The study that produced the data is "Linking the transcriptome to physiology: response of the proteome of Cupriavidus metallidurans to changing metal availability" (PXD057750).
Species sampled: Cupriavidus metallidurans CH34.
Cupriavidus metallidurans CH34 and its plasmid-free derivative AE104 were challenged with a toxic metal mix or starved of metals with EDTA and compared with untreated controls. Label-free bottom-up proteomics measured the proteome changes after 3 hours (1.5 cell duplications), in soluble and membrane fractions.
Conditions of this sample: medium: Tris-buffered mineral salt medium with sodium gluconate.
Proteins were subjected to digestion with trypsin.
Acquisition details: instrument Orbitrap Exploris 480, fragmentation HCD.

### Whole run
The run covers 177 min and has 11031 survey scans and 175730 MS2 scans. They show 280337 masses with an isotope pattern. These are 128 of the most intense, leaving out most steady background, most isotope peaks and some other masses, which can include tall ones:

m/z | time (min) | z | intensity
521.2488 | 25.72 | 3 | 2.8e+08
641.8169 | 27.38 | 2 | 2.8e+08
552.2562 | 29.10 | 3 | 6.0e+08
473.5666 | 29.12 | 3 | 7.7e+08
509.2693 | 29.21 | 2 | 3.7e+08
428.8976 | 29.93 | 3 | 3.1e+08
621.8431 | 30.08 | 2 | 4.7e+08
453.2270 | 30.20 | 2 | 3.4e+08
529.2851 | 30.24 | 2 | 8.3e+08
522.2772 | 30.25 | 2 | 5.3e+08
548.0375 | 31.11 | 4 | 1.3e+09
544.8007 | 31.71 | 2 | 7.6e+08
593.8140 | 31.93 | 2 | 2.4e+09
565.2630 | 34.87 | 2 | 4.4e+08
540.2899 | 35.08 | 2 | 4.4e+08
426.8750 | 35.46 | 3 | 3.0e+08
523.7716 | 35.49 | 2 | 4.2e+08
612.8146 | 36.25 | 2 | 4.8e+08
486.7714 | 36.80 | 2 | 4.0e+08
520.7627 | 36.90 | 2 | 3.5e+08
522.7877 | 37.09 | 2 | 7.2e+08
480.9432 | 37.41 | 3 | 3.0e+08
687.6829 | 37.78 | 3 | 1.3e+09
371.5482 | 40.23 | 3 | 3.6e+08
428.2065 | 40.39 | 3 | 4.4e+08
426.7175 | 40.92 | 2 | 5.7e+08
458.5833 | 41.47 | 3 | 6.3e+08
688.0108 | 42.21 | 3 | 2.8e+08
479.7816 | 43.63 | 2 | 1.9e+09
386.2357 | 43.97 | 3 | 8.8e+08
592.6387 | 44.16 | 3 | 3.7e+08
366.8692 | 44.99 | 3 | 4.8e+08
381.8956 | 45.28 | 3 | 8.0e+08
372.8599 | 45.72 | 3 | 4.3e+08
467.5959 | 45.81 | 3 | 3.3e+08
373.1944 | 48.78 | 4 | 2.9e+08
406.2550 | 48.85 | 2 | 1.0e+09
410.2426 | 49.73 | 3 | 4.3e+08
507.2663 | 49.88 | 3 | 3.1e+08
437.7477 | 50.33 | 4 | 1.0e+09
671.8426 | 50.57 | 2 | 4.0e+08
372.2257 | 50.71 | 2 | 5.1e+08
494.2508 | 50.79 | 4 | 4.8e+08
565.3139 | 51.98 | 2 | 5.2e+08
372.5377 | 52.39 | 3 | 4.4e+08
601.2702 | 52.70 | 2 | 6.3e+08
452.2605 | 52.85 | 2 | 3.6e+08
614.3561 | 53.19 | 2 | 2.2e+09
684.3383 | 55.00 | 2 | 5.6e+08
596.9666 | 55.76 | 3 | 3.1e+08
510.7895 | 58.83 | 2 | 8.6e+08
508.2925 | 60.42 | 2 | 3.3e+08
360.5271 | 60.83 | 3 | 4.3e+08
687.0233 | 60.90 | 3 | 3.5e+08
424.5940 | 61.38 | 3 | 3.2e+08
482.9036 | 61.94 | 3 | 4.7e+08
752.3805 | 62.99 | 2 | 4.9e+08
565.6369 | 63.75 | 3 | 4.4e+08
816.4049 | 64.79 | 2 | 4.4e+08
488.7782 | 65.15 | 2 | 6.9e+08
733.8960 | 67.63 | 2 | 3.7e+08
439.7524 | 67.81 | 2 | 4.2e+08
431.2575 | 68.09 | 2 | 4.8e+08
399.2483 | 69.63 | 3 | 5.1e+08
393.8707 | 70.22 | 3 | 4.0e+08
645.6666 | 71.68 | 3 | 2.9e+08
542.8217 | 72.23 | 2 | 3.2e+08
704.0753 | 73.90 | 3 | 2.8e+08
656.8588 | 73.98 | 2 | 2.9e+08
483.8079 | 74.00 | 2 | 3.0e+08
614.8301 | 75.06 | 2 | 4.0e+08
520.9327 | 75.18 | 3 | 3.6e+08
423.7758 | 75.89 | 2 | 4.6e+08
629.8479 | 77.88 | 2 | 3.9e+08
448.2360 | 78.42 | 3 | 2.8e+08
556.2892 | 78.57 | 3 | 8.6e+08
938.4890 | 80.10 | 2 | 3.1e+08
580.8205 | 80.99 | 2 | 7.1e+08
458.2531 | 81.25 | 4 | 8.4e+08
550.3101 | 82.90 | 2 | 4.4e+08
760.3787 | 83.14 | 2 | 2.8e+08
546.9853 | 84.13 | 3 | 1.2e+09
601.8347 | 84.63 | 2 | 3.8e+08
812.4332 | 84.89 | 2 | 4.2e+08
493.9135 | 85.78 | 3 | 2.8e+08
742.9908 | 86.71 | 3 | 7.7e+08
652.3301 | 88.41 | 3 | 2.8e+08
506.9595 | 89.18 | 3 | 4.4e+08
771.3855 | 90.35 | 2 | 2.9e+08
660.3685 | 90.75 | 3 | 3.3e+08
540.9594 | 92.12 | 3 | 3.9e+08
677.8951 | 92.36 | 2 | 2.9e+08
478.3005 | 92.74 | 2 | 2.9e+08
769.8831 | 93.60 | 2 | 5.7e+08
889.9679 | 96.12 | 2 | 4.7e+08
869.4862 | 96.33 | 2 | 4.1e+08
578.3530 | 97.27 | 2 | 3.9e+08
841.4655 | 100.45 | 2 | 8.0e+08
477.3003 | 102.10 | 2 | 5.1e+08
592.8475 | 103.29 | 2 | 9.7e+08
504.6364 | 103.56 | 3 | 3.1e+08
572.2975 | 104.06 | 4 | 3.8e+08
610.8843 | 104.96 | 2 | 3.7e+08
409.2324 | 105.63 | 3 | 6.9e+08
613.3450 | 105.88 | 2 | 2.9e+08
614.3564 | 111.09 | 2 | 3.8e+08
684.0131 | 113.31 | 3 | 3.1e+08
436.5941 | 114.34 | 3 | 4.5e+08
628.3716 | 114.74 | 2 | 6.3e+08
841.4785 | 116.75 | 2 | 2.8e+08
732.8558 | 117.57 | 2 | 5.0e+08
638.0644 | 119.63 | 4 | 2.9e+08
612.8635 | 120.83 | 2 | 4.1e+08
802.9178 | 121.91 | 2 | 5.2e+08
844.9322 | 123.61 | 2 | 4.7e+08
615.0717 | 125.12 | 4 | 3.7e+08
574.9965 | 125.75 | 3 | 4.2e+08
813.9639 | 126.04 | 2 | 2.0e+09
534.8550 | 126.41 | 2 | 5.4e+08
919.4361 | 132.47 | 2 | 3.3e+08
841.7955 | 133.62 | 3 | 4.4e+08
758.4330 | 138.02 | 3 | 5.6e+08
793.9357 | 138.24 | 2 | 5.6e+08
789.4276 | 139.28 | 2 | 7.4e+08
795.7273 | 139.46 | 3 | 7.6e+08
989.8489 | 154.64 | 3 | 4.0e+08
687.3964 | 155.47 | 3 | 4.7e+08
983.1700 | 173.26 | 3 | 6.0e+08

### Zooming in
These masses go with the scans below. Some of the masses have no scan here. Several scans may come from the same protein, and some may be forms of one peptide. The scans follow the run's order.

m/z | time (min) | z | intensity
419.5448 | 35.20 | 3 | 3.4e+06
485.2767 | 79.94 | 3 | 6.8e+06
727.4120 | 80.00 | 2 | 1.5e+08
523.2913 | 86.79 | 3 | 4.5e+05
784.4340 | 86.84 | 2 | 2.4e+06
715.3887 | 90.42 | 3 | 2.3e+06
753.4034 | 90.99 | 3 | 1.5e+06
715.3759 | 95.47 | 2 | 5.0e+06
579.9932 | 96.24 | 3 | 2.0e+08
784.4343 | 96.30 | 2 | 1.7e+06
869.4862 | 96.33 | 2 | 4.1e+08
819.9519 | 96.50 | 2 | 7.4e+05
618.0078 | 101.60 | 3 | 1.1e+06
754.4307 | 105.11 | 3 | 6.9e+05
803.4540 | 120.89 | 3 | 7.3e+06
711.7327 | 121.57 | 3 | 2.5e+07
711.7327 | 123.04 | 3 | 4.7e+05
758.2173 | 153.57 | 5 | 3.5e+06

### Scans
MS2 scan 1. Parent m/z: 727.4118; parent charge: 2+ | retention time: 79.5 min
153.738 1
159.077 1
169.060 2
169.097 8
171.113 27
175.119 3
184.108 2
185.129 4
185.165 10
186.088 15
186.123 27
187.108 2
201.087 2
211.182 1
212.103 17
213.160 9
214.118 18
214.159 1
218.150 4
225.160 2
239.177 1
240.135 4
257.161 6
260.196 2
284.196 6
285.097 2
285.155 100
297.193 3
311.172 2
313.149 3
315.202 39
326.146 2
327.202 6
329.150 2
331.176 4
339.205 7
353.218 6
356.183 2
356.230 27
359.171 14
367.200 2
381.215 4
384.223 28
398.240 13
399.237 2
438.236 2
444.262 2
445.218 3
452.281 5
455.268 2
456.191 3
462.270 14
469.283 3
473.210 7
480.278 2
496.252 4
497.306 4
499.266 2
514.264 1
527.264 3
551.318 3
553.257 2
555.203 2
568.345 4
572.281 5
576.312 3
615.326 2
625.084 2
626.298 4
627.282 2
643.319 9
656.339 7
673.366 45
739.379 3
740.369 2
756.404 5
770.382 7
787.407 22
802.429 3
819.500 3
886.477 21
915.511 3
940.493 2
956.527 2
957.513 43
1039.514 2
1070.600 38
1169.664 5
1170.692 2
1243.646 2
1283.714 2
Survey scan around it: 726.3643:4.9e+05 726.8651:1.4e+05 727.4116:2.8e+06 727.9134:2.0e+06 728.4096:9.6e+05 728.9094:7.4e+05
Matched peaks:
y2 +AK: 218.150
y3 +P: 315.202
y4 +F: 462.270
y5 +N: 576.312
y6 +P: 673.366
y7 +N: 787.407
y8 +V: 886.477
y9 +A: 957.513
y10 +I: 1070.600
y11 +V: 1169.664
y12 +N: 1283.714
b2 +VA: 171.113
b3 +N: 285.155
b4 +V: 384.223
b5 +I: 497.306
b6 +A: 568.345
y3-H2O: 297.193
y4-H2O: 444.262
y6-NH3: 656.339
y7-NH3: 770.382
y9-NH3: 940.493
b4-NH3: 367.200
b5-NH3: 480.278
b6-NH3: 551.318
a3: 257.161
a4: 356.230
internal-PA: 169.097
internal-NP-CO: 184.108
internal-IA: 185.129
internal-VI-CO: 185.165
internal-AN: 186.088
internal-NV-CO: 186.123
internal-NP: 212.103
internal-VI: 213.160
internal-NV: 214.118
internal-VIA: 284.196
internal-VNP: 311.172
internal-NPN: 326.146
internal-NVI: 327.202
internal-PNF: 359.171
internal-ANVI: 398.240
internal-NPNF: 473.210
internal-PNFPA: 527.264
Proposed peptide: VANVIAVNPNFPAK, probability 0.99

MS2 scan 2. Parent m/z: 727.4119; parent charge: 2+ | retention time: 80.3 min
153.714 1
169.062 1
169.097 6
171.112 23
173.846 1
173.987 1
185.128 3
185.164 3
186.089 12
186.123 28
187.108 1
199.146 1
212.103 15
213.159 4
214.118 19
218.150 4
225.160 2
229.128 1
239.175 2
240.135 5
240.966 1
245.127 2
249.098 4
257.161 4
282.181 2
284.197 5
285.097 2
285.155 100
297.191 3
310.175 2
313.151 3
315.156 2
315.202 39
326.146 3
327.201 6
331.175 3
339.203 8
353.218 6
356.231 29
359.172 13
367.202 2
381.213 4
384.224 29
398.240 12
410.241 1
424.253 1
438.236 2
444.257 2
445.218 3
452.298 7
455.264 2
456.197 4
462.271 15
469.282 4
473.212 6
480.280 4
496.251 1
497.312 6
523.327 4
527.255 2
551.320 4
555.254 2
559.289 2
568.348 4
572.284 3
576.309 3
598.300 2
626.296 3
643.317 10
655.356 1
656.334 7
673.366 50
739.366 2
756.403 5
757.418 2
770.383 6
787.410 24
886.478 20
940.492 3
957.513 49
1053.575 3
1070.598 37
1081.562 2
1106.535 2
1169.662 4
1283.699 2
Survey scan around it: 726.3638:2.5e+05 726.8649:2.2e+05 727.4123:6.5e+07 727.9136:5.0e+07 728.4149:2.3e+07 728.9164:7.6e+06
The same precursor as scan 1. Recurring here: that scan's y5, y6, y7, y8, y9, y10, y11 and y12.
Matched peaks:
y2 +AK: 218.150
y3 +P: 315.202
y4 +F: 462.271
y5 +N: 576.309
y6 +P: 673.366
y7 +N: 787.410
y8 +V: 886.478
y9 +A: 957.513
y10 +I: 1070.598
y11 +V: 1169.662
y12 +N: 1283.699
b2 +VA: 171.112
b3 +N: 285.155
b4 +V: 384.224
b5 +I: 497.312
b6 +A: 568.348
y3-H2O: 297.191
y4-H2O: 444.257
y5-NH3: 559.289
y6-NH3: 656.334
y7-NH3: 770.383
y9-NH3: 940.492
y10-NH3: 1053.575
b5-NH3: 480.280
b6-NH3: 551.320
a3: 257.161
a4: 356.231
internal-PA: 169.097
internal-IA: 185.128
internal-VI-CO: 185.164
internal-AN: 186.089
internal-NV-CO: 186.123
internal-NP: 212.103
internal-VI: 213.159
internal-NV: 214.118
internal-FP: 245.127
internal-VIA: 284.197
internal-NPN: 326.146
internal-NVI: 327.201
internal-PNF: 359.172
internal-ANVI: 398.240
internal-NPNF: 473.212
Proposed peptide: VANVIAVNPNFPAK, probability 0.99

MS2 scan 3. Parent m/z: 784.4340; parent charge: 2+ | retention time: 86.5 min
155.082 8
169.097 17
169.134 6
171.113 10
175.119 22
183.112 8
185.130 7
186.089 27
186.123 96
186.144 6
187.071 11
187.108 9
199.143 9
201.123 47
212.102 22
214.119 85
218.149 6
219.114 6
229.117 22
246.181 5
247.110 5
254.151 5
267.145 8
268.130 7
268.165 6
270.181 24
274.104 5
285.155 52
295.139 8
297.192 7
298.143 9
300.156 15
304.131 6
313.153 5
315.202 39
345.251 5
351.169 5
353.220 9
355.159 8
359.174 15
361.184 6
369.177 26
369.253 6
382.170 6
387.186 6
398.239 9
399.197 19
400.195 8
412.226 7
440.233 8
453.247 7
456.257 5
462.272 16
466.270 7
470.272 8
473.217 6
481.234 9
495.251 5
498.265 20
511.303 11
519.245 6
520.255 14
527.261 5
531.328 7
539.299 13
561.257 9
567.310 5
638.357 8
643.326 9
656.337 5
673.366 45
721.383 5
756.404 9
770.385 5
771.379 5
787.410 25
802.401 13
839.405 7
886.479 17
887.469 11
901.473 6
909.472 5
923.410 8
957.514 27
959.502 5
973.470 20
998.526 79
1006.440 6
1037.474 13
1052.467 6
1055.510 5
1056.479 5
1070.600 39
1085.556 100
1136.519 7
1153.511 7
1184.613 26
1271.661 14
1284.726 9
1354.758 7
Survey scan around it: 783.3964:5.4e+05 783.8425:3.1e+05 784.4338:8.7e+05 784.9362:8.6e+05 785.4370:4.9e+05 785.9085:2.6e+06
Against scan 2, the neutral mass is about 114.04 Da heavier. The peaks in common include that scan's y2, y3, y4, y6, y7, y8, y9 and y10. Moved by the same mass: that scan's b2 to 285.155 (b3 here), b3 to 399.197 (b4 here), b4 to 498.265 (b5 here).
Matched peaks:
y2 +AK: 218.149
y3 +P: 315.202
y4 +F: 462.272
y6 +PN: 673.366
y7 +N: 787.410
y8 +V: 886.479
y9 +A: 957.514
y10 +I: 1070.600
y13 +ANV: 1354.758
b2 +NV: 214.119
b3 +A: 285.155
b4 +N: 399.197
b5 +V: 498.265
y2-NH3: 201.123
y3-H2O: 297.192
y6-NH3: 656.337
y7-NH3: 770.385
b3-H2O: 267.145
b3-NH3: 268.130
b4-NH3: 382.170
a2: 186.123
a5: 470.272
internal-PNF: 359.174
internal-ANVI: 398.239
internal-NPNF: 473.217
internal-PNFPA: 527.261
Proposed peptide: NVANVIAVNPNFPAK, probability 0.99

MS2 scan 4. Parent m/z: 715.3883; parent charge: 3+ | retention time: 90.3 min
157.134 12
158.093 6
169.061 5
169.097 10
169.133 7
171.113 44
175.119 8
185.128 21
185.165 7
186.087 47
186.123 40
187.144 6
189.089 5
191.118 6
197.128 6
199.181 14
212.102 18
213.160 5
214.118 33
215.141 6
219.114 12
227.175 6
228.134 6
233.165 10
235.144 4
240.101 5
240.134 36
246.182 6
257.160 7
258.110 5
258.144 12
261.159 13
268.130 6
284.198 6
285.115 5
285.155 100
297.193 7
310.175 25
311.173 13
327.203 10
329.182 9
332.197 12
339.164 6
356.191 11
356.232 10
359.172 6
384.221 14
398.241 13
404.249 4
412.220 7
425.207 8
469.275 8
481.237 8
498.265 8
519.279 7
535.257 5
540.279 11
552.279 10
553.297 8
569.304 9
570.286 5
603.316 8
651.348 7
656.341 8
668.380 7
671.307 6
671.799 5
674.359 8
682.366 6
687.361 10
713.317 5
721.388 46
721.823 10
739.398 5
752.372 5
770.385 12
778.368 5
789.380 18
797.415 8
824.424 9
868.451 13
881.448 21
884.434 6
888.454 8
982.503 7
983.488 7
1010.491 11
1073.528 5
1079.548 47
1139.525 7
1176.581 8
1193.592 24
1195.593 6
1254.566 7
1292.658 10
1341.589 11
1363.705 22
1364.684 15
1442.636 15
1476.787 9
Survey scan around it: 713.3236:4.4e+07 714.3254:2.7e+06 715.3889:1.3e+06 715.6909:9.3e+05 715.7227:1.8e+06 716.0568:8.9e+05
Against scan 2, this peptide measures about 690.33 Da heavier. Recurring here: that scan's b2, b3 and b4. Shifted by that mass: scan 2's y6 to 1363.705 (y12 here).
Matched peaks:
y2 +YK: 310.175
y3 +D: 425.207
y4 +K: 553.297
y6 +PA: 721.388
y7 +F: 868.451
y8 +N: 982.503
y9 +P: 1079.548
y9^2+: 540.279
y10 +N: 1193.592
y11 +V: 1292.658
y12 +A: 1363.705
y13 +I: 1476.787
y19^3+: 682.366
b2 +VA: 171.113
b3 +N: 285.155
b4 +V: 384.221
b6 +AN: 569.304
b7 +V: 668.380
y10-NH3: 1176.581
b3-NH3: 268.130
b6-NH3: 552.279
b7-NH3: 651.348
a3: 257.160
internal-VIA: 284.198
internal-PAK: 297.193
internal-VNP: 311.173
internal-NVI: 327.203
internal-ANVA: 356.191
internal-PNF: 359.172
internal-ANVI: 398.241
internal-PAKD: 412.220
Proposed peptide: VANVANVIAVNPNFPAKDYK, probability 0.99

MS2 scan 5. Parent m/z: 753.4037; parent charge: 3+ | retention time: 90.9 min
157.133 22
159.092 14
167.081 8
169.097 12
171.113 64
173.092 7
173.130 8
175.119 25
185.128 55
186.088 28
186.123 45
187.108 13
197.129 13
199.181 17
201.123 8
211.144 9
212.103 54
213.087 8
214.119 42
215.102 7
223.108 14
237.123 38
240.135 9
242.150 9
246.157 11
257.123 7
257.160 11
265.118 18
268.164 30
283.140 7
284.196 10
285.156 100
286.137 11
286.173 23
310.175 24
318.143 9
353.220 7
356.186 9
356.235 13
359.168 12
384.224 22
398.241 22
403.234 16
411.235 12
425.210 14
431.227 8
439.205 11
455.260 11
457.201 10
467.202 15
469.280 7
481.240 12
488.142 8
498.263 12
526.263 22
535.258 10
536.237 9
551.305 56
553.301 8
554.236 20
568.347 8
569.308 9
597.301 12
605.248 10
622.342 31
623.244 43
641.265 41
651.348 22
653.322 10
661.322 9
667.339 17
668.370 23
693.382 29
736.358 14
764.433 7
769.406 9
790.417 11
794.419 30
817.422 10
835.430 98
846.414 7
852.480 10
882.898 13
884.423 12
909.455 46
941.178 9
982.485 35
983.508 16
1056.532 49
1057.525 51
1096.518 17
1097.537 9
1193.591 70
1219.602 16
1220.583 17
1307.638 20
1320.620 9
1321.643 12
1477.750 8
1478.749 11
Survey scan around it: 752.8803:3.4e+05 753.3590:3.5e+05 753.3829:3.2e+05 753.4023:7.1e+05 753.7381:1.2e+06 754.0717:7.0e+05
Relative to scan 4, this peptide measures about 114.05 Da heavier. The peaks in common include scan 4's y2, y3, y4, y8 and y10. Moved by the same mass, divided by the ion's charge: scan 4's b2 to 285.156 (b3 here), b4 to 498.263 (b5 here), y9^2+ to 597.301 (y10^2+ here).
Matched peaks:
y2 +YK: 310.175
y3 +D: 425.210
y4 +K: 553.301
y8: 982.485
y10 +NP: 1193.591
y10^2+: 597.301
b2 +NV: 214.119
b3 +A: 285.156
b5 +NV: 498.263
b6 +A: 569.308
b20^2+: 1056.532
b5-NH3: 481.240
a2: 186.123
a3: 257.160
internal-VIA: 284.196
internal-VANV: 384.224
internal-ANVI: 398.241
Proposed peptide: NVANVANVIAVNPNFPAKDYK, probability 0.95

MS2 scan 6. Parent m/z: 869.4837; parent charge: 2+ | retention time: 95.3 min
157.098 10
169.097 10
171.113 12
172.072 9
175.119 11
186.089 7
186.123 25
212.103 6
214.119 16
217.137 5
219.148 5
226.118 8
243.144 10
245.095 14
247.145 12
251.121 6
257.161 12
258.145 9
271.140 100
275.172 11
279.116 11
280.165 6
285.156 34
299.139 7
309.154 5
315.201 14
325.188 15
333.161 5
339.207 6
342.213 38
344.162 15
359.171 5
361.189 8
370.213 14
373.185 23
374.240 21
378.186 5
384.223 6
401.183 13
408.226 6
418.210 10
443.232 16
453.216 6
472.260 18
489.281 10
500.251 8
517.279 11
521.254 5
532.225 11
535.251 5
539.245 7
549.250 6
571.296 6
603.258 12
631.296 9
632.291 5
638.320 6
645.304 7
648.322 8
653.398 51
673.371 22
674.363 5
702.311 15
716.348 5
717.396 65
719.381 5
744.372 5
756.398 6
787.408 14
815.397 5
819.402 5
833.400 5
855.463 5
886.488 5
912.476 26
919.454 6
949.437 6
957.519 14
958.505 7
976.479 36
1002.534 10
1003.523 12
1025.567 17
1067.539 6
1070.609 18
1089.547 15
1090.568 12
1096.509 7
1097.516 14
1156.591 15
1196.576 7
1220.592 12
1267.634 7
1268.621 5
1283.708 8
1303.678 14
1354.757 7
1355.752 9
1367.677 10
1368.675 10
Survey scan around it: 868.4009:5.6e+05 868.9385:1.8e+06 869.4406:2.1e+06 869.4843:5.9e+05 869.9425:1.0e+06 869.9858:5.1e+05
Against scan 3, this peptide measures about 170.10 Da heavier. Shared peaks include that scan's y3, y6, y7, y8, y9, y10 and y13. Shifted by that mass: scan 3's b2 to 384.223 (b4 here).
Matched peaks:
y3 +PAK: 315.201
y6 +PNF: 673.371
y7 +N: 787.408
y8 +V: 886.488
y9 +A: 957.519
y10 +I: 1070.609
y12 +NV: 1283.708
y13 +A: 1354.757
b2 +VA: 171.113
b3 +N: 285.156
b4 +V: 384.223
a3: 257.161
y13 M+1: 1355.752
Proposed peptide: VANVANVIAVNPNFPAK, probability 0.90

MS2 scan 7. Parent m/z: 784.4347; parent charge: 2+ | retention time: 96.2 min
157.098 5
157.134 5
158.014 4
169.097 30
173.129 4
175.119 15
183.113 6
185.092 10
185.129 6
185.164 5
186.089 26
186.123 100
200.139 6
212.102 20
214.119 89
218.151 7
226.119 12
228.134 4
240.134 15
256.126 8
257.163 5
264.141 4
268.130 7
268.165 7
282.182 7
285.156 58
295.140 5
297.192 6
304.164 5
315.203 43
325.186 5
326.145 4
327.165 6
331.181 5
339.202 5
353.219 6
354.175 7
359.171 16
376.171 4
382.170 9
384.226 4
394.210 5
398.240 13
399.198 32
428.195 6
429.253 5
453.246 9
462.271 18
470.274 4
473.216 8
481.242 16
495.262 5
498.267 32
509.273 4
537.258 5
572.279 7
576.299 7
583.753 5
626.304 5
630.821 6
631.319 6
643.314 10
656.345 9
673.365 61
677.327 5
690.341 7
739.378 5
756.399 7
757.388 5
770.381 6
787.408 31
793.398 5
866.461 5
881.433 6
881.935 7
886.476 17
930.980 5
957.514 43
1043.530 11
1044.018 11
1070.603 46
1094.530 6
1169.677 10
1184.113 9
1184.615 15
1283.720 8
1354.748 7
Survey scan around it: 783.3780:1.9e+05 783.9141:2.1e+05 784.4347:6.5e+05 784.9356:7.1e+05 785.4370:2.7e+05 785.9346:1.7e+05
The same precursor as scan 3, but 10 min later. Recurring here: scan 3's y3, y4, y6, y7, y8, y9, y10 and y13.
Matched peaks:
y2 +AK: 218.151
y3 +P: 315.203
y4 +F: 462.271
y6 +PN: 673.365
y7 +N: 787.408
y7^2+: 394.210
y8 +V: 886.476
y9 +A: 957.514
y10 +I: 1070.603
y11 +V: 1169.677
y12 +N: 1283.720
y13 +A: 1354.748
b2 +NV: 214.119
b3 +A: 285.156
b4 +N: 399.198
b5 +V: 498.267
y2-H2O: 200.139
y3-H2O: 297.192
y6-NH3: 656.345
y7-NH3: 770.381
b3-NH3: 268.130
b4-NH3: 382.170
b5-NH3: 481.242
a2: 186.123
a3: 257.163
a5: 470.274
internal-IA-CO: 157.134
internal-PA: 169.097
internal-IA: 185.129
internal-AN: 186.089
internal-NP: 212.102
internal-NPN: 326.145
internal-PNF: 359.171
internal-VANV: 384.226
internal-ANVI: 398.240
internal-NPNF: 473.216
Proposed peptide: NVANVIAVNPNFPAK, probability 0.99

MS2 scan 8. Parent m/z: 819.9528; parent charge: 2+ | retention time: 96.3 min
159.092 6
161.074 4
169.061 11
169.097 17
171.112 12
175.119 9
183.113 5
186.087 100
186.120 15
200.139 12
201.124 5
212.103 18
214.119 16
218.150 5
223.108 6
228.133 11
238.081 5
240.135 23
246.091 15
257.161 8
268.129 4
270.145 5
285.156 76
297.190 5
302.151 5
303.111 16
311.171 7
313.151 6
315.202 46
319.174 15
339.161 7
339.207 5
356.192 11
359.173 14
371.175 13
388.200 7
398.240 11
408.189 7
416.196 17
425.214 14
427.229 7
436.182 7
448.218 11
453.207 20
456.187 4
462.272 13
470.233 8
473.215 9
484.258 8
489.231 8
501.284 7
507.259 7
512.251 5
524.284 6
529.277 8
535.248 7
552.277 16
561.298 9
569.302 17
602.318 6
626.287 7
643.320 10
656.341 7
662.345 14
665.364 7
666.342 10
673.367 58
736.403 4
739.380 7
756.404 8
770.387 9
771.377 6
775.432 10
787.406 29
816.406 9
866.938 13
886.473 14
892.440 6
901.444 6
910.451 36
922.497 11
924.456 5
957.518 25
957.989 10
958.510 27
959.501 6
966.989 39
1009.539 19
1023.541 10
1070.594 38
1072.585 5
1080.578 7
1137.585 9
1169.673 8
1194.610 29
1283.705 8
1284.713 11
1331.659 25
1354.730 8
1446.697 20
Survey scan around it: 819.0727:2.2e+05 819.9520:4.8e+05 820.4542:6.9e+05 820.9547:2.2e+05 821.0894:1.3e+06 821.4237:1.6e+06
Against scan 7, the neutral mass is about 71.04 Da heavier. The peaks in common include scan 7's y6, y7, y8, y9, y10, y11, y12 and y13. Shifted by that mass: scan 7's b2 to 285.156 (b3 here), b3 to 356.192 (b4 here), b4 to 470.233 (b5 here), b5 to 569.302 (b6 here).
Matched peaks:
y2 +AK: 218.150
y3 +P: 315.202
y4 +F: 462.272
y6 +PN: 673.367
y7 +N: 787.406
y8 +V: 886.473
y9 +A: 957.518
y10 +I: 1070.594
y11 +V: 1169.673
y12 +N: 1283.705
y13 +A: 1354.730
b2 +AN: 186.087
b3 +V: 285.156
b4 +A: 356.192
b5 +N: 470.233
b6 +V: 569.302
y2-H2O: 200.139
y2-NH3: 201.124
y3-H2O: 297.190
y6-NH3: 656.341
y7-NH3: 770.387
b2-NH3: 169.061
b3-NH3: 268.129
b4-NH3: 339.161
b5-NH3: 453.207
b6-NH3: 552.277
b7-NH3: 665.364
b8-NH3: 736.403
a3: 257.161
internal-PA: 169.097
internal-VA: 171.112
internal-NP: 212.103
internal-NV: 214.119
internal-VNP: 311.171
internal-PNF: 359.173
internal-ANVI: 398.240
internal-VNPN: 425.214
internal-NPNF: 473.215
y12 M+1: 1284.713
Proposed peptide: ANVANVIAVNPNFPAK, probability 0.99

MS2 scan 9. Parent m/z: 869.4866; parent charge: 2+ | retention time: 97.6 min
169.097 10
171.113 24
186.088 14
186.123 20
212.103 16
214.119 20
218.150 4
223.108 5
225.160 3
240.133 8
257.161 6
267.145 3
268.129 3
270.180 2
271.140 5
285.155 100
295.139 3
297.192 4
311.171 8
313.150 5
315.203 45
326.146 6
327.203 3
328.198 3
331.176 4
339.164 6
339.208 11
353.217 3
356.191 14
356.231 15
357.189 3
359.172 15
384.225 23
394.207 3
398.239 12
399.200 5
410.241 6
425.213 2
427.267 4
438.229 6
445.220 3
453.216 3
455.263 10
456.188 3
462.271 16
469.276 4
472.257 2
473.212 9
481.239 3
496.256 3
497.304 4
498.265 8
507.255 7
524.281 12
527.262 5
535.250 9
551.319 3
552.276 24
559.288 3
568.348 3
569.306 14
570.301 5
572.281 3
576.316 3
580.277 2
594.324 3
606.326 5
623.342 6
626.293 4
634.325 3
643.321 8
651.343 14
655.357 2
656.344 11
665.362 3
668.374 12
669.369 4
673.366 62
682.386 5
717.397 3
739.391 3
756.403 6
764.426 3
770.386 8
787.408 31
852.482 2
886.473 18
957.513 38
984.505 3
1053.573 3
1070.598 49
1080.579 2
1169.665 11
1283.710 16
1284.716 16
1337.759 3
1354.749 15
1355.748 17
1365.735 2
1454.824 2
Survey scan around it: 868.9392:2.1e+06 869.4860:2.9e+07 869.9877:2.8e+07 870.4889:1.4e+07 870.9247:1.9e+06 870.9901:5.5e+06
Same precursor as scan 6, but 2 min later. The peaks in common include that scan's y3, y6, y7, y8, y9, y10, y12 and y13.
Matched peaks:
y2 +AK: 218.150
y3 +P: 315.203
y4 +F: 462.271
y5 +N: 576.316
y6 +P: 673.366
y7 +N: 787.408
y8 +V: 886.473
y9 +A: 957.513
y10 +I: 1070.598
y11 +V: 1169.665
y12 +N: 1283.710
y13 +A: 1354.749
b2 +VA: 171.113
b3 +N: 285.155
b4 +V: 384.225
b5 +A: 455.263
b6 +N: 569.306
b7 +V: 668.374
y3-H2O: 297.192
y5-NH3: 559.288
y6-NH3: 656.344
y7-NH3: 770.386
y10-NH3: 1053.573
y13-NH3^2+: 669.369
b3-H2O: 267.145
b3-NH3: 268.129
b5-NH3: 438.229
b6-NH3: 552.276
b7-NH3: 651.343
b8-NH3: 764.426
a3: 257.161
a4: 356.231
a5: 427.267
internal-PA: 169.097
internal-AN: 186.088
internal-NV-CO: 186.123
internal-NP: 212.103
internal-NV: 214.119
internal-VNP: 311.171
internal-NPN: 326.146
internal-NVI: 327.203
internal-ANVA: 356.191
internal-PNF: 359.172
internal-ANVI: 398.239
internal-NVAN: 399.200
internal-VNPN: 425.213
internal-NPNF: 473.212
internal-PNFPA: 527.262
y12 M+1: 1284.716
y13 M+1: 1355.748
Proposed peptide: VANVANVIAVNPNFPAK, probability 0.99

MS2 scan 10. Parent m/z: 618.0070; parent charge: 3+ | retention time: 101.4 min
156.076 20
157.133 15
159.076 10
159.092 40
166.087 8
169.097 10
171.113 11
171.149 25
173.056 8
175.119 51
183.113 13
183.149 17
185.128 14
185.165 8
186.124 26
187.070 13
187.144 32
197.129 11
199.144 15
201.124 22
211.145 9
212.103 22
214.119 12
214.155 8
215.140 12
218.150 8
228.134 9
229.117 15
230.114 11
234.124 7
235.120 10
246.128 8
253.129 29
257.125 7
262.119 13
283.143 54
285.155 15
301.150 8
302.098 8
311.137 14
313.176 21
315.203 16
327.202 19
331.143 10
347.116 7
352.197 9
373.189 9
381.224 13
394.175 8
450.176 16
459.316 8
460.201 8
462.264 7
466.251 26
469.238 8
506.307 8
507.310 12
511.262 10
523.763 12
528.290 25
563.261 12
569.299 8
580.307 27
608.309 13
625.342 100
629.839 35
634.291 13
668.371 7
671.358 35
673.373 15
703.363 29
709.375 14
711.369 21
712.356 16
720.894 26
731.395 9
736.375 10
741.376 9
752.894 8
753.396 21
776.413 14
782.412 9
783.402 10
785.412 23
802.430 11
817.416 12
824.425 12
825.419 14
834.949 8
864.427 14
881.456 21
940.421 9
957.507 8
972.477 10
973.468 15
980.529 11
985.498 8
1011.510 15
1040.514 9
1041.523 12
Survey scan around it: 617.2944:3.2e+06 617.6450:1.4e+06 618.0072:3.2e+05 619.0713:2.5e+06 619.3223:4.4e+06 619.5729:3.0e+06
Relative to scan 9, this peptide measures about 114.04 Da heavier. Shared peaks include that scan's y2, y3, y4, y6 and y9. Shifted by that mass: scan 9's b2 to 285.155 (b3 here), b5 to 569.299 (b6 here), b7 to 782.412 (b8 here).
Matched peaks:
y2 +AK: 218.150
y3 +P: 315.203
y4 +F: 462.264
y6 +PN: 673.373
y9 +AVN: 957.507
b2 +NV: 214.119
b3 +A: 285.155
b6 +NVA: 569.299
b8 +NV: 782.412
y2-NH3: 201.124
a2: 186.124
Proposed peptide: NVANVANVIAVNPNFPAK, probability 0.70

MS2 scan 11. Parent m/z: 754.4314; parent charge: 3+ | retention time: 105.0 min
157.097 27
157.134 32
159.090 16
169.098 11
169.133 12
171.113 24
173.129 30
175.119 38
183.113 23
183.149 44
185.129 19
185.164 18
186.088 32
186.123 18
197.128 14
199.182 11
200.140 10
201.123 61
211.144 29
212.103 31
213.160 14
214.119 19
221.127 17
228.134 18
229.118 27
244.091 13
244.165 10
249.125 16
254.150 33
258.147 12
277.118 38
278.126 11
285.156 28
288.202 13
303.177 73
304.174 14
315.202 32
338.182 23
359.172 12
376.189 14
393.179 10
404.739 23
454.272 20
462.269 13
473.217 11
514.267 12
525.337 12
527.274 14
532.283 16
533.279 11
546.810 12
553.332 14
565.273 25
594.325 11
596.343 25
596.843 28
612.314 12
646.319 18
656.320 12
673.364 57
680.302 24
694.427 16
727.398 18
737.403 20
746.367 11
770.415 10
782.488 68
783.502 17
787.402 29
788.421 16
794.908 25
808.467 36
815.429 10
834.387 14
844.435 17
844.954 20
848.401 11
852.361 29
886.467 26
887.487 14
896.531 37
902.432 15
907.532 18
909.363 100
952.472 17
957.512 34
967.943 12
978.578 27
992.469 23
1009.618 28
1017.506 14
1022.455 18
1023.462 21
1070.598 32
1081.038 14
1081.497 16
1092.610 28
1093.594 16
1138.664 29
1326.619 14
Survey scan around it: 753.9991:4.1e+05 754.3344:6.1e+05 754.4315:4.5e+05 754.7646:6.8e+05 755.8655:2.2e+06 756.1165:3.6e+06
Relative to scan 9, this peptide measures about 523.31 Da heavier. The peaks in common include scan 9's y3, y4, y6, y7, y8, y9 and y10. Shifted by that mass: that scan's b2 to 694.427 (b7 here), b3 to 808.467 (b8 here), b4 to 907.532 (b9 here), b5 to 978.578 (b10 here), b6 to 1092.610 (b11 here).
Matched peaks:
y3 +PAK: 315.202
y4 +F: 462.269
y6 +PN: 673.364
y7 +N: 787.402
y8 +V: 886.467
y9 +A: 957.512
y10 +I: 1070.598
y14^2+: 727.398
b7: 694.427
b8 +N: 808.467
b8^2+: 404.739
b9 +V: 907.532
b9^2+: 454.272
b10 +A: 978.578
b11 +N: 1092.610
b11^2+: 546.810
b12^2+ +V: 596.343
y2-H2O: 200.140
y2-NH3: 201.123
b4-NH3^2+: 197.128
b5-NH3^2+: 254.150
internal-ANV: 285.156
internal-PNF: 359.172
b12^2+ M+1: 596.843
Proposed peptide: KPIANVANVANVIAVNPNFPAK, probability 0.99

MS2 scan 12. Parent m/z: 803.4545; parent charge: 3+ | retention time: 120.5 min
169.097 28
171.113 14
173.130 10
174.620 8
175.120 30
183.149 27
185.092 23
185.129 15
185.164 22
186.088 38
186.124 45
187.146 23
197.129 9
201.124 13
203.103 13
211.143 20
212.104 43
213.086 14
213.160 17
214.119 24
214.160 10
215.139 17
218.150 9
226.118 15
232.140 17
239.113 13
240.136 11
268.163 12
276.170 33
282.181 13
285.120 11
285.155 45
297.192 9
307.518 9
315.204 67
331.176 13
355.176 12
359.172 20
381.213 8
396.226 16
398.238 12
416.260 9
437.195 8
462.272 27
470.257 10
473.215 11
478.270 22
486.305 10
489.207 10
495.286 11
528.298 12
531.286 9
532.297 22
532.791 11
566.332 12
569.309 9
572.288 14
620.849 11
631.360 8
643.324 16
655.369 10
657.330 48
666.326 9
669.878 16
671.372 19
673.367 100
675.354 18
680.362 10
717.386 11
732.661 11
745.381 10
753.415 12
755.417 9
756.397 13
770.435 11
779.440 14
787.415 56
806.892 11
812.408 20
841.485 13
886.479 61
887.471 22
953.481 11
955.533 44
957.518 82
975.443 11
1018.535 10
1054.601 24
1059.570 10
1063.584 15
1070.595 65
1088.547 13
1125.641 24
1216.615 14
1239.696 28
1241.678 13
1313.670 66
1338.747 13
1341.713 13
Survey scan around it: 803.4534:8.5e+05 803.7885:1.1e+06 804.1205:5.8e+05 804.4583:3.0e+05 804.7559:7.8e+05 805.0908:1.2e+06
Against scan 11, the neutral mass is about 147.07 Da heavier. The peaks in common include that scan's y3, y4, y6, y7, y8, y9 and y10. Shifted by that mass, divided by the ion's charge: scan 11's b7 to 841.485 (b8 here), b8 to 955.533 (b9 here), b8^2+ to 478.270 (b9^2+ here), b9 to 1054.601 (b10 here), b10 to 1125.641 (b11 here).
Matched peaks:
y2 +AK: 218.150
y3 +P: 315.204
y4 +F: 462.272
y6 +PN: 673.367
y7 +N: 787.415
y8 +V: 886.479
y9 +A: 957.518
y10 +I: 1070.595
b2 +FK: 276.170
b4 +PI: 486.305
b8: 841.485
b9 +N: 955.533
b9^2+: 478.270
b10 +V: 1054.601
b11 +A: 1125.641
b12 +N: 1239.696
b13 +V: 1338.747
b13^2+: 669.878
y2-NH3: 201.124
y3-H2O: 297.192
b7-NH3: 753.415
internal-PIA: 282.181
internal-ANV: 285.155
internal-PNF: 359.172
internal-PIAN: 396.226
internal-IANV: 398.238
internal-NPNF: 473.215
internal-PIANVA: 566.332
Proposed peptide: FKPIANVANVANVIAVNPNFPAK, probability 0.99

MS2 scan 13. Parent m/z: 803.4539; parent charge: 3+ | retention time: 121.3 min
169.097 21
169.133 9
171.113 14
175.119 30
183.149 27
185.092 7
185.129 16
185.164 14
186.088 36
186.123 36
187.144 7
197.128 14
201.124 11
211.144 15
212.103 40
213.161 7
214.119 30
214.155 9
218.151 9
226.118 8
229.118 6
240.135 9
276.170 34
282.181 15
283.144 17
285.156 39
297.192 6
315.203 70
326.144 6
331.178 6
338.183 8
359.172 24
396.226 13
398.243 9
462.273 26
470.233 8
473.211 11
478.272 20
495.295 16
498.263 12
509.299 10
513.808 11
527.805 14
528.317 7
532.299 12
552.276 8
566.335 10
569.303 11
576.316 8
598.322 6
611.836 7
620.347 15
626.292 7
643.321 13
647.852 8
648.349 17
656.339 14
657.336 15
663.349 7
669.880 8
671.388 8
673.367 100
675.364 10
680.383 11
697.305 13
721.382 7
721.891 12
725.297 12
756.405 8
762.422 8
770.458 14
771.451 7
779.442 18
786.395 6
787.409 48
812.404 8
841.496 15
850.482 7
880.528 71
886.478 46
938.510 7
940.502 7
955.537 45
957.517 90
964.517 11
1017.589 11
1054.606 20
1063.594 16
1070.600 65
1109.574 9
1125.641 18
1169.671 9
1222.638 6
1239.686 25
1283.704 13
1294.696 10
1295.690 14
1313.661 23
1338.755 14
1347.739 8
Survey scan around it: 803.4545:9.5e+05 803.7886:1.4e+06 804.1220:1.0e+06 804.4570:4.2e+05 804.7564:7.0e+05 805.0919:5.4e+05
The same precursor as scan 12. Shared peaks include scan 12's y2, y3, y4, y6, y7, y8, y9 and y10.
Matched peaks:
y2 +AK: 218.151
y3 +P: 315.203
y4 +F: 462.273
y5 +N: 576.316
y6 +P: 673.367
y7 +N: 787.409
y8 +V: 886.478
y9 +A: 957.517
y10 +I: 1070.600
y11 +V: 1169.671
y12 +N: 1283.704
b2 +FK: 276.170
b6: 671.388
b7 +V: 770.458
b8 +A: 841.496
b9 +N: 955.537
b9^2+: 478.272
b10 +V: 1054.606
b10^2+: 527.805
b11 +A: 1125.641
b12 +N: 1239.686
b12^2+: 620.347
b13 +V: 1338.755
b13^2+: 669.880
y2-NH3: 201.124
y3-H2O: 297.192
y6-NH3: 656.339
b9-NH3: 938.510
b12-NH3^2+: 611.836
internal-PA: 169.097
internal-VA: 171.113
internal-PI-CO: 183.149
internal-IA: 185.129
internal-VI-CO: 185.164
internal-AN: 186.088
internal-NV-CO: 186.123
internal-PI: 211.144
internal-NP: 212.103
internal-VI: 213.161
internal-NV: 214.119
internal-PIA: 282.181
internal-ANV: 285.156
internal-NPN: 326.144
internal-PNF: 359.172
internal-PIAN: 396.226
internal-IANV: 398.243
internal-NPNF: 473.211
internal-PIANV: 495.295
Proposed peptide: FKPIANVANVANVIAVNPNFPAK, probability 0.99

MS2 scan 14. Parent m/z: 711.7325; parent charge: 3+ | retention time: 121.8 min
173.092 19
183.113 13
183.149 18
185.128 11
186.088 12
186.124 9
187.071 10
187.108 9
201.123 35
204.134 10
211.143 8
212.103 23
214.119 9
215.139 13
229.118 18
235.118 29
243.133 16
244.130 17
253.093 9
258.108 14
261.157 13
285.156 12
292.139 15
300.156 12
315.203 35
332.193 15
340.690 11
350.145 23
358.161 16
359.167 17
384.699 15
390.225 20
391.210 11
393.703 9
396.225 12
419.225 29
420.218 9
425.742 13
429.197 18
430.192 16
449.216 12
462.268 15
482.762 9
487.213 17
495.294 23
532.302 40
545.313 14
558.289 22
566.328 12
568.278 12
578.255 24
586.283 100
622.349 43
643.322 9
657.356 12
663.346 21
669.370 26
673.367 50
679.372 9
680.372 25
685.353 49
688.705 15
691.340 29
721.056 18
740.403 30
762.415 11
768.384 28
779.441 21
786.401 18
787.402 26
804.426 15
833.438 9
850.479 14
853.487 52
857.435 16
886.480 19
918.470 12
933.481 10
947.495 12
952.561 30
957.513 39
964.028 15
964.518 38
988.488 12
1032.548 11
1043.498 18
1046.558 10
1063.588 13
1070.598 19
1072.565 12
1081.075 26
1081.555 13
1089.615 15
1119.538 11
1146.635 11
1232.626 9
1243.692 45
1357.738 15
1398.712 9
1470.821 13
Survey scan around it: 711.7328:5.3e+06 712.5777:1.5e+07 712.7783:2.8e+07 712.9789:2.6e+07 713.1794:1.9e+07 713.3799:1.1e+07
Compared with scan 11, this peptide measures about 128.10 Da lighter. The peaks in common include scan 11's y3, y4, y6, y7, y8, y9 and y10. Shifted by that mass: that scan's b7 to 566.328 (b6 here), b8 to 680.372 (b7 here), b9 to 779.441 (b8 here), b10 to 850.479 (b9 here), b11 to 964.518 (b10 here).
Matched peaks:
y3 +PAK: 315.203
y4 +F: 462.268
y6 +PN: 673.367
y7 +N: 787.402
y8 +V: 886.480
y9 +A: 957.513
y10 +I: 1070.598
b2 +PI: 211.143
b4 +AN: 396.225
b5 +V: 495.294
b6 +A: 566.328
b7 +N: 680.372
b8 +V: 779.441
b9 +A: 850.479
b10 +N: 964.518
b11 +V: 1063.588
y2-NH3: 201.123
y13-NH3^2+: 669.370
b7-NH3: 663.346
b8-NH3: 762.415
b9-NH3: 833.438
b10-NH3: 947.495
b11-NH3: 1046.558
a2: 183.149
internal-ANV: 285.156
Proposed peptide: PIANVANVANVIAVNPNFPAK, probability 0.99

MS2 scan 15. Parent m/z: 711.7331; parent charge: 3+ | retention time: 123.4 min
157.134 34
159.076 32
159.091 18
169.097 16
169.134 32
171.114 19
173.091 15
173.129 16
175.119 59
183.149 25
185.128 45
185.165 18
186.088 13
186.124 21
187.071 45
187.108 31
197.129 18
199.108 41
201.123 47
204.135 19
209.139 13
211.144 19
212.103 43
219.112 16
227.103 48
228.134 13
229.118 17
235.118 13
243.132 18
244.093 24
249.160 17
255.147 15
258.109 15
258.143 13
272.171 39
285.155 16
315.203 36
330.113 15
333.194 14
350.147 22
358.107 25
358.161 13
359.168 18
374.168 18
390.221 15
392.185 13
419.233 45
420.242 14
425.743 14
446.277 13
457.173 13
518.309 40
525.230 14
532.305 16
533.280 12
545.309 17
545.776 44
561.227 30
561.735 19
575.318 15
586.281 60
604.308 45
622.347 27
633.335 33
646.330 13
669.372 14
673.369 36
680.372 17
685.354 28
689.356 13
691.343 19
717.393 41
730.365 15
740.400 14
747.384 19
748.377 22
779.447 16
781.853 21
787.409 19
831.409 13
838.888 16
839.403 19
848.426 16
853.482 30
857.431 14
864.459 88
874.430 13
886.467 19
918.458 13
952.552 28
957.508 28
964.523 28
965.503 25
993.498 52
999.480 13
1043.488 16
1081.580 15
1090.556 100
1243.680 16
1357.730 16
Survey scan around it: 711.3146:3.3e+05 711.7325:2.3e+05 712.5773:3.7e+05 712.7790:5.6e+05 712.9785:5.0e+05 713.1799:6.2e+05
Same precursor as scan 14, but 2 min later. Shared peaks include that scan's b7, b8, b10, y3, y6, y7, y8 and y9.
Matched peaks:
y3 +PAK: 315.203
y6 +PNF: 673.369
y7 +N: 787.409
y8 +V: 886.467
y9 +A: 957.508
b2 +PI: 211.144
b7: 680.372
b8 +V: 779.447
b10 +AN: 964.523
y2-NH3: 201.123
y13-NH3^2+: 669.372
a2: 183.149
Proposed peptide: PIANVANVANVIAVNPNFPAK, probability 0.90

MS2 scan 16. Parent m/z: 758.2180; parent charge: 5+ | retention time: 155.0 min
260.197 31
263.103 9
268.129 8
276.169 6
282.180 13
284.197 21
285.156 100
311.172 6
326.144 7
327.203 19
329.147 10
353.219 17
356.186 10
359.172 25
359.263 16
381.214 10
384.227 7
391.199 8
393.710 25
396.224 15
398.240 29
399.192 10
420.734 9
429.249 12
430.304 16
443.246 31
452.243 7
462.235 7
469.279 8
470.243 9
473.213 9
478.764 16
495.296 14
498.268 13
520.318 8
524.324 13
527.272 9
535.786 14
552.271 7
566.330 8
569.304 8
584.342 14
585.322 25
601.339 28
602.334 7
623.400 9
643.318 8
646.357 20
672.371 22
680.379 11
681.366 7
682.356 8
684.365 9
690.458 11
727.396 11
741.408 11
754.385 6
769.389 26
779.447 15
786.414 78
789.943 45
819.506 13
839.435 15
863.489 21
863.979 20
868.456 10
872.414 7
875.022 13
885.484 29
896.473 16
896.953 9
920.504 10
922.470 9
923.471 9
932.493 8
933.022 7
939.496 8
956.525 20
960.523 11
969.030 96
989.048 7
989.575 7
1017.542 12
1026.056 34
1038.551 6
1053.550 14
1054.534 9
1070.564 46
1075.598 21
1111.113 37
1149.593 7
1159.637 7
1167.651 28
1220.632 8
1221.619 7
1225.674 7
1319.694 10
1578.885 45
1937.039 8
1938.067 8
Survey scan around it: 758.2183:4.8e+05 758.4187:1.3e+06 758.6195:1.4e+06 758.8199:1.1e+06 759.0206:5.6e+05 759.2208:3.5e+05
Matched peaks:
y2 +LK: 260.197
y3 +V: 359.263
y4 +A: 430.304
y6 +FL: 690.458
y7 +E: 819.506
y10 +DYK: 1225.674
y12^2+ +AK[Carbamidomethyl]: 741.408
y13 +P: 1578.885
y13^2+: 789.943
y14^2+ +F: 863.489
y15^2+ +N: 920.504
y16 +P: 1937.039
y16^2+: 969.030
y16^3+: 646.357
y17^2+ +N: 1026.056
y17^3+: 684.365
y18^2+ +V: 1075.598
y19^2+ +A: 1111.113
y20^2+ +I: 1167.651
b2 +DF: 263.103
b3 +K: 391.199
b5 +PI: 601.339
b6 +A: 672.371
b7 +N: 786.414
b7^2+: 393.710
b8 +V: 885.484
b8^2+: 443.246
b9 +A: 956.525
b9^2+: 478.764
b10 +N: 1070.564
b10^2+: 535.786
b11^2+ +V: 585.322
b14^2+ +ANV: 727.396
y16-NH3^2+: 960.523
y17-NH3^2+: 1017.542
b4-H2O: 470.243
b7-NH3: 769.389
b8-NH3: 868.456
b9-NH3: 939.496
b10-NH3: 1053.550
b10-NH3^2+: 527.272
internal-FK: 276.169
internal-PIA: 282.180
internal-VIA: 284.197
internal-ANV: 285.156
internal-VNP: 311.172
internal-NPN: 326.144
internal-NVI: 327.203
internal-PNF: 359.172
internal-VANV: 384.227
internal-PIAN: 396.224
internal-IANV: 398.240
internal-NPNF: 473.213
internal-PIANV: 495.296
internal-PIANVA: 566.330
Proposed peptide: DFKPIANVANVANVIAVNPNFPAK[Carbamidomethyl]DYKEFLAVLK, probability 0.45; DFKPIANVANVANVIAVNPNFPAKDYK[Carbamidomethyl]EFLAVLK, probability 0.25
The site of the modification is ambiguous.

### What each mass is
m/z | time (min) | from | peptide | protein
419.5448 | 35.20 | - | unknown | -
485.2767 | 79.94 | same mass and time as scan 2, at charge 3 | VANVIAVNPNFPAK | bug
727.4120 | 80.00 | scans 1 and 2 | VANVIAVNPNFPAK | bug
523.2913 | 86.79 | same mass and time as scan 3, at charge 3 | NVANVIAVNPNFPAK | bug
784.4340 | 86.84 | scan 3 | NVANVIAVNPNFPAK | bug
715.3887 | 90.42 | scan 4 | VANVANVIAVNPNFPAKDYK | bug
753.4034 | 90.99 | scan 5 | NVANVANVIAVNPNFPAKDYK | bug
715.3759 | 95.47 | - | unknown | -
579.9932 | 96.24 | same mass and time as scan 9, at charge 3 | VANVANVIAVNPNFPAK | bug
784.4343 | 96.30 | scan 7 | NVANVIAVNPNFPAK | bug
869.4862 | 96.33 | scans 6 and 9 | VANVANVIAVNPNFPAK | bug
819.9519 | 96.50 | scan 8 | ANVANVIAVNPNFPAK | bug
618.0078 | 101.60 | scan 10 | NVANVANVIAVNPNFPAK (uncertain) | bug, if the peptide is right
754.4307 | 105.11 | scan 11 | KPIANVANVANVIAVNPNFPAK | bug
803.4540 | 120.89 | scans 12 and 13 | FKPIANVANVANVIAVNPNFPAK | bug
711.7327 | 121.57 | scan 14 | PIANVANVANVIAVNPNFPAK | bug
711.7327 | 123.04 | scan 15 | PIANVANVANVIAVNPNFPAK | bug
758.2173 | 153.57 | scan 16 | DFKPIANVANVANVIAVNPNFPAK[Carbamidomethyl]DYKEFLAVLK (only a guess) | bug, if the peptide is right

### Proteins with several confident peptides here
- Scans 1, 2, 3, 4, 5, 6, 7, 8, 9, 11, 12, 13, 14 and 15: 9 peptides of Extra-cytoplasmic Solute Receptor protein (bug, Q1LR19). These scans cover residues 117-142 of its 326 residues. Scans 10 and 16 may belong here too.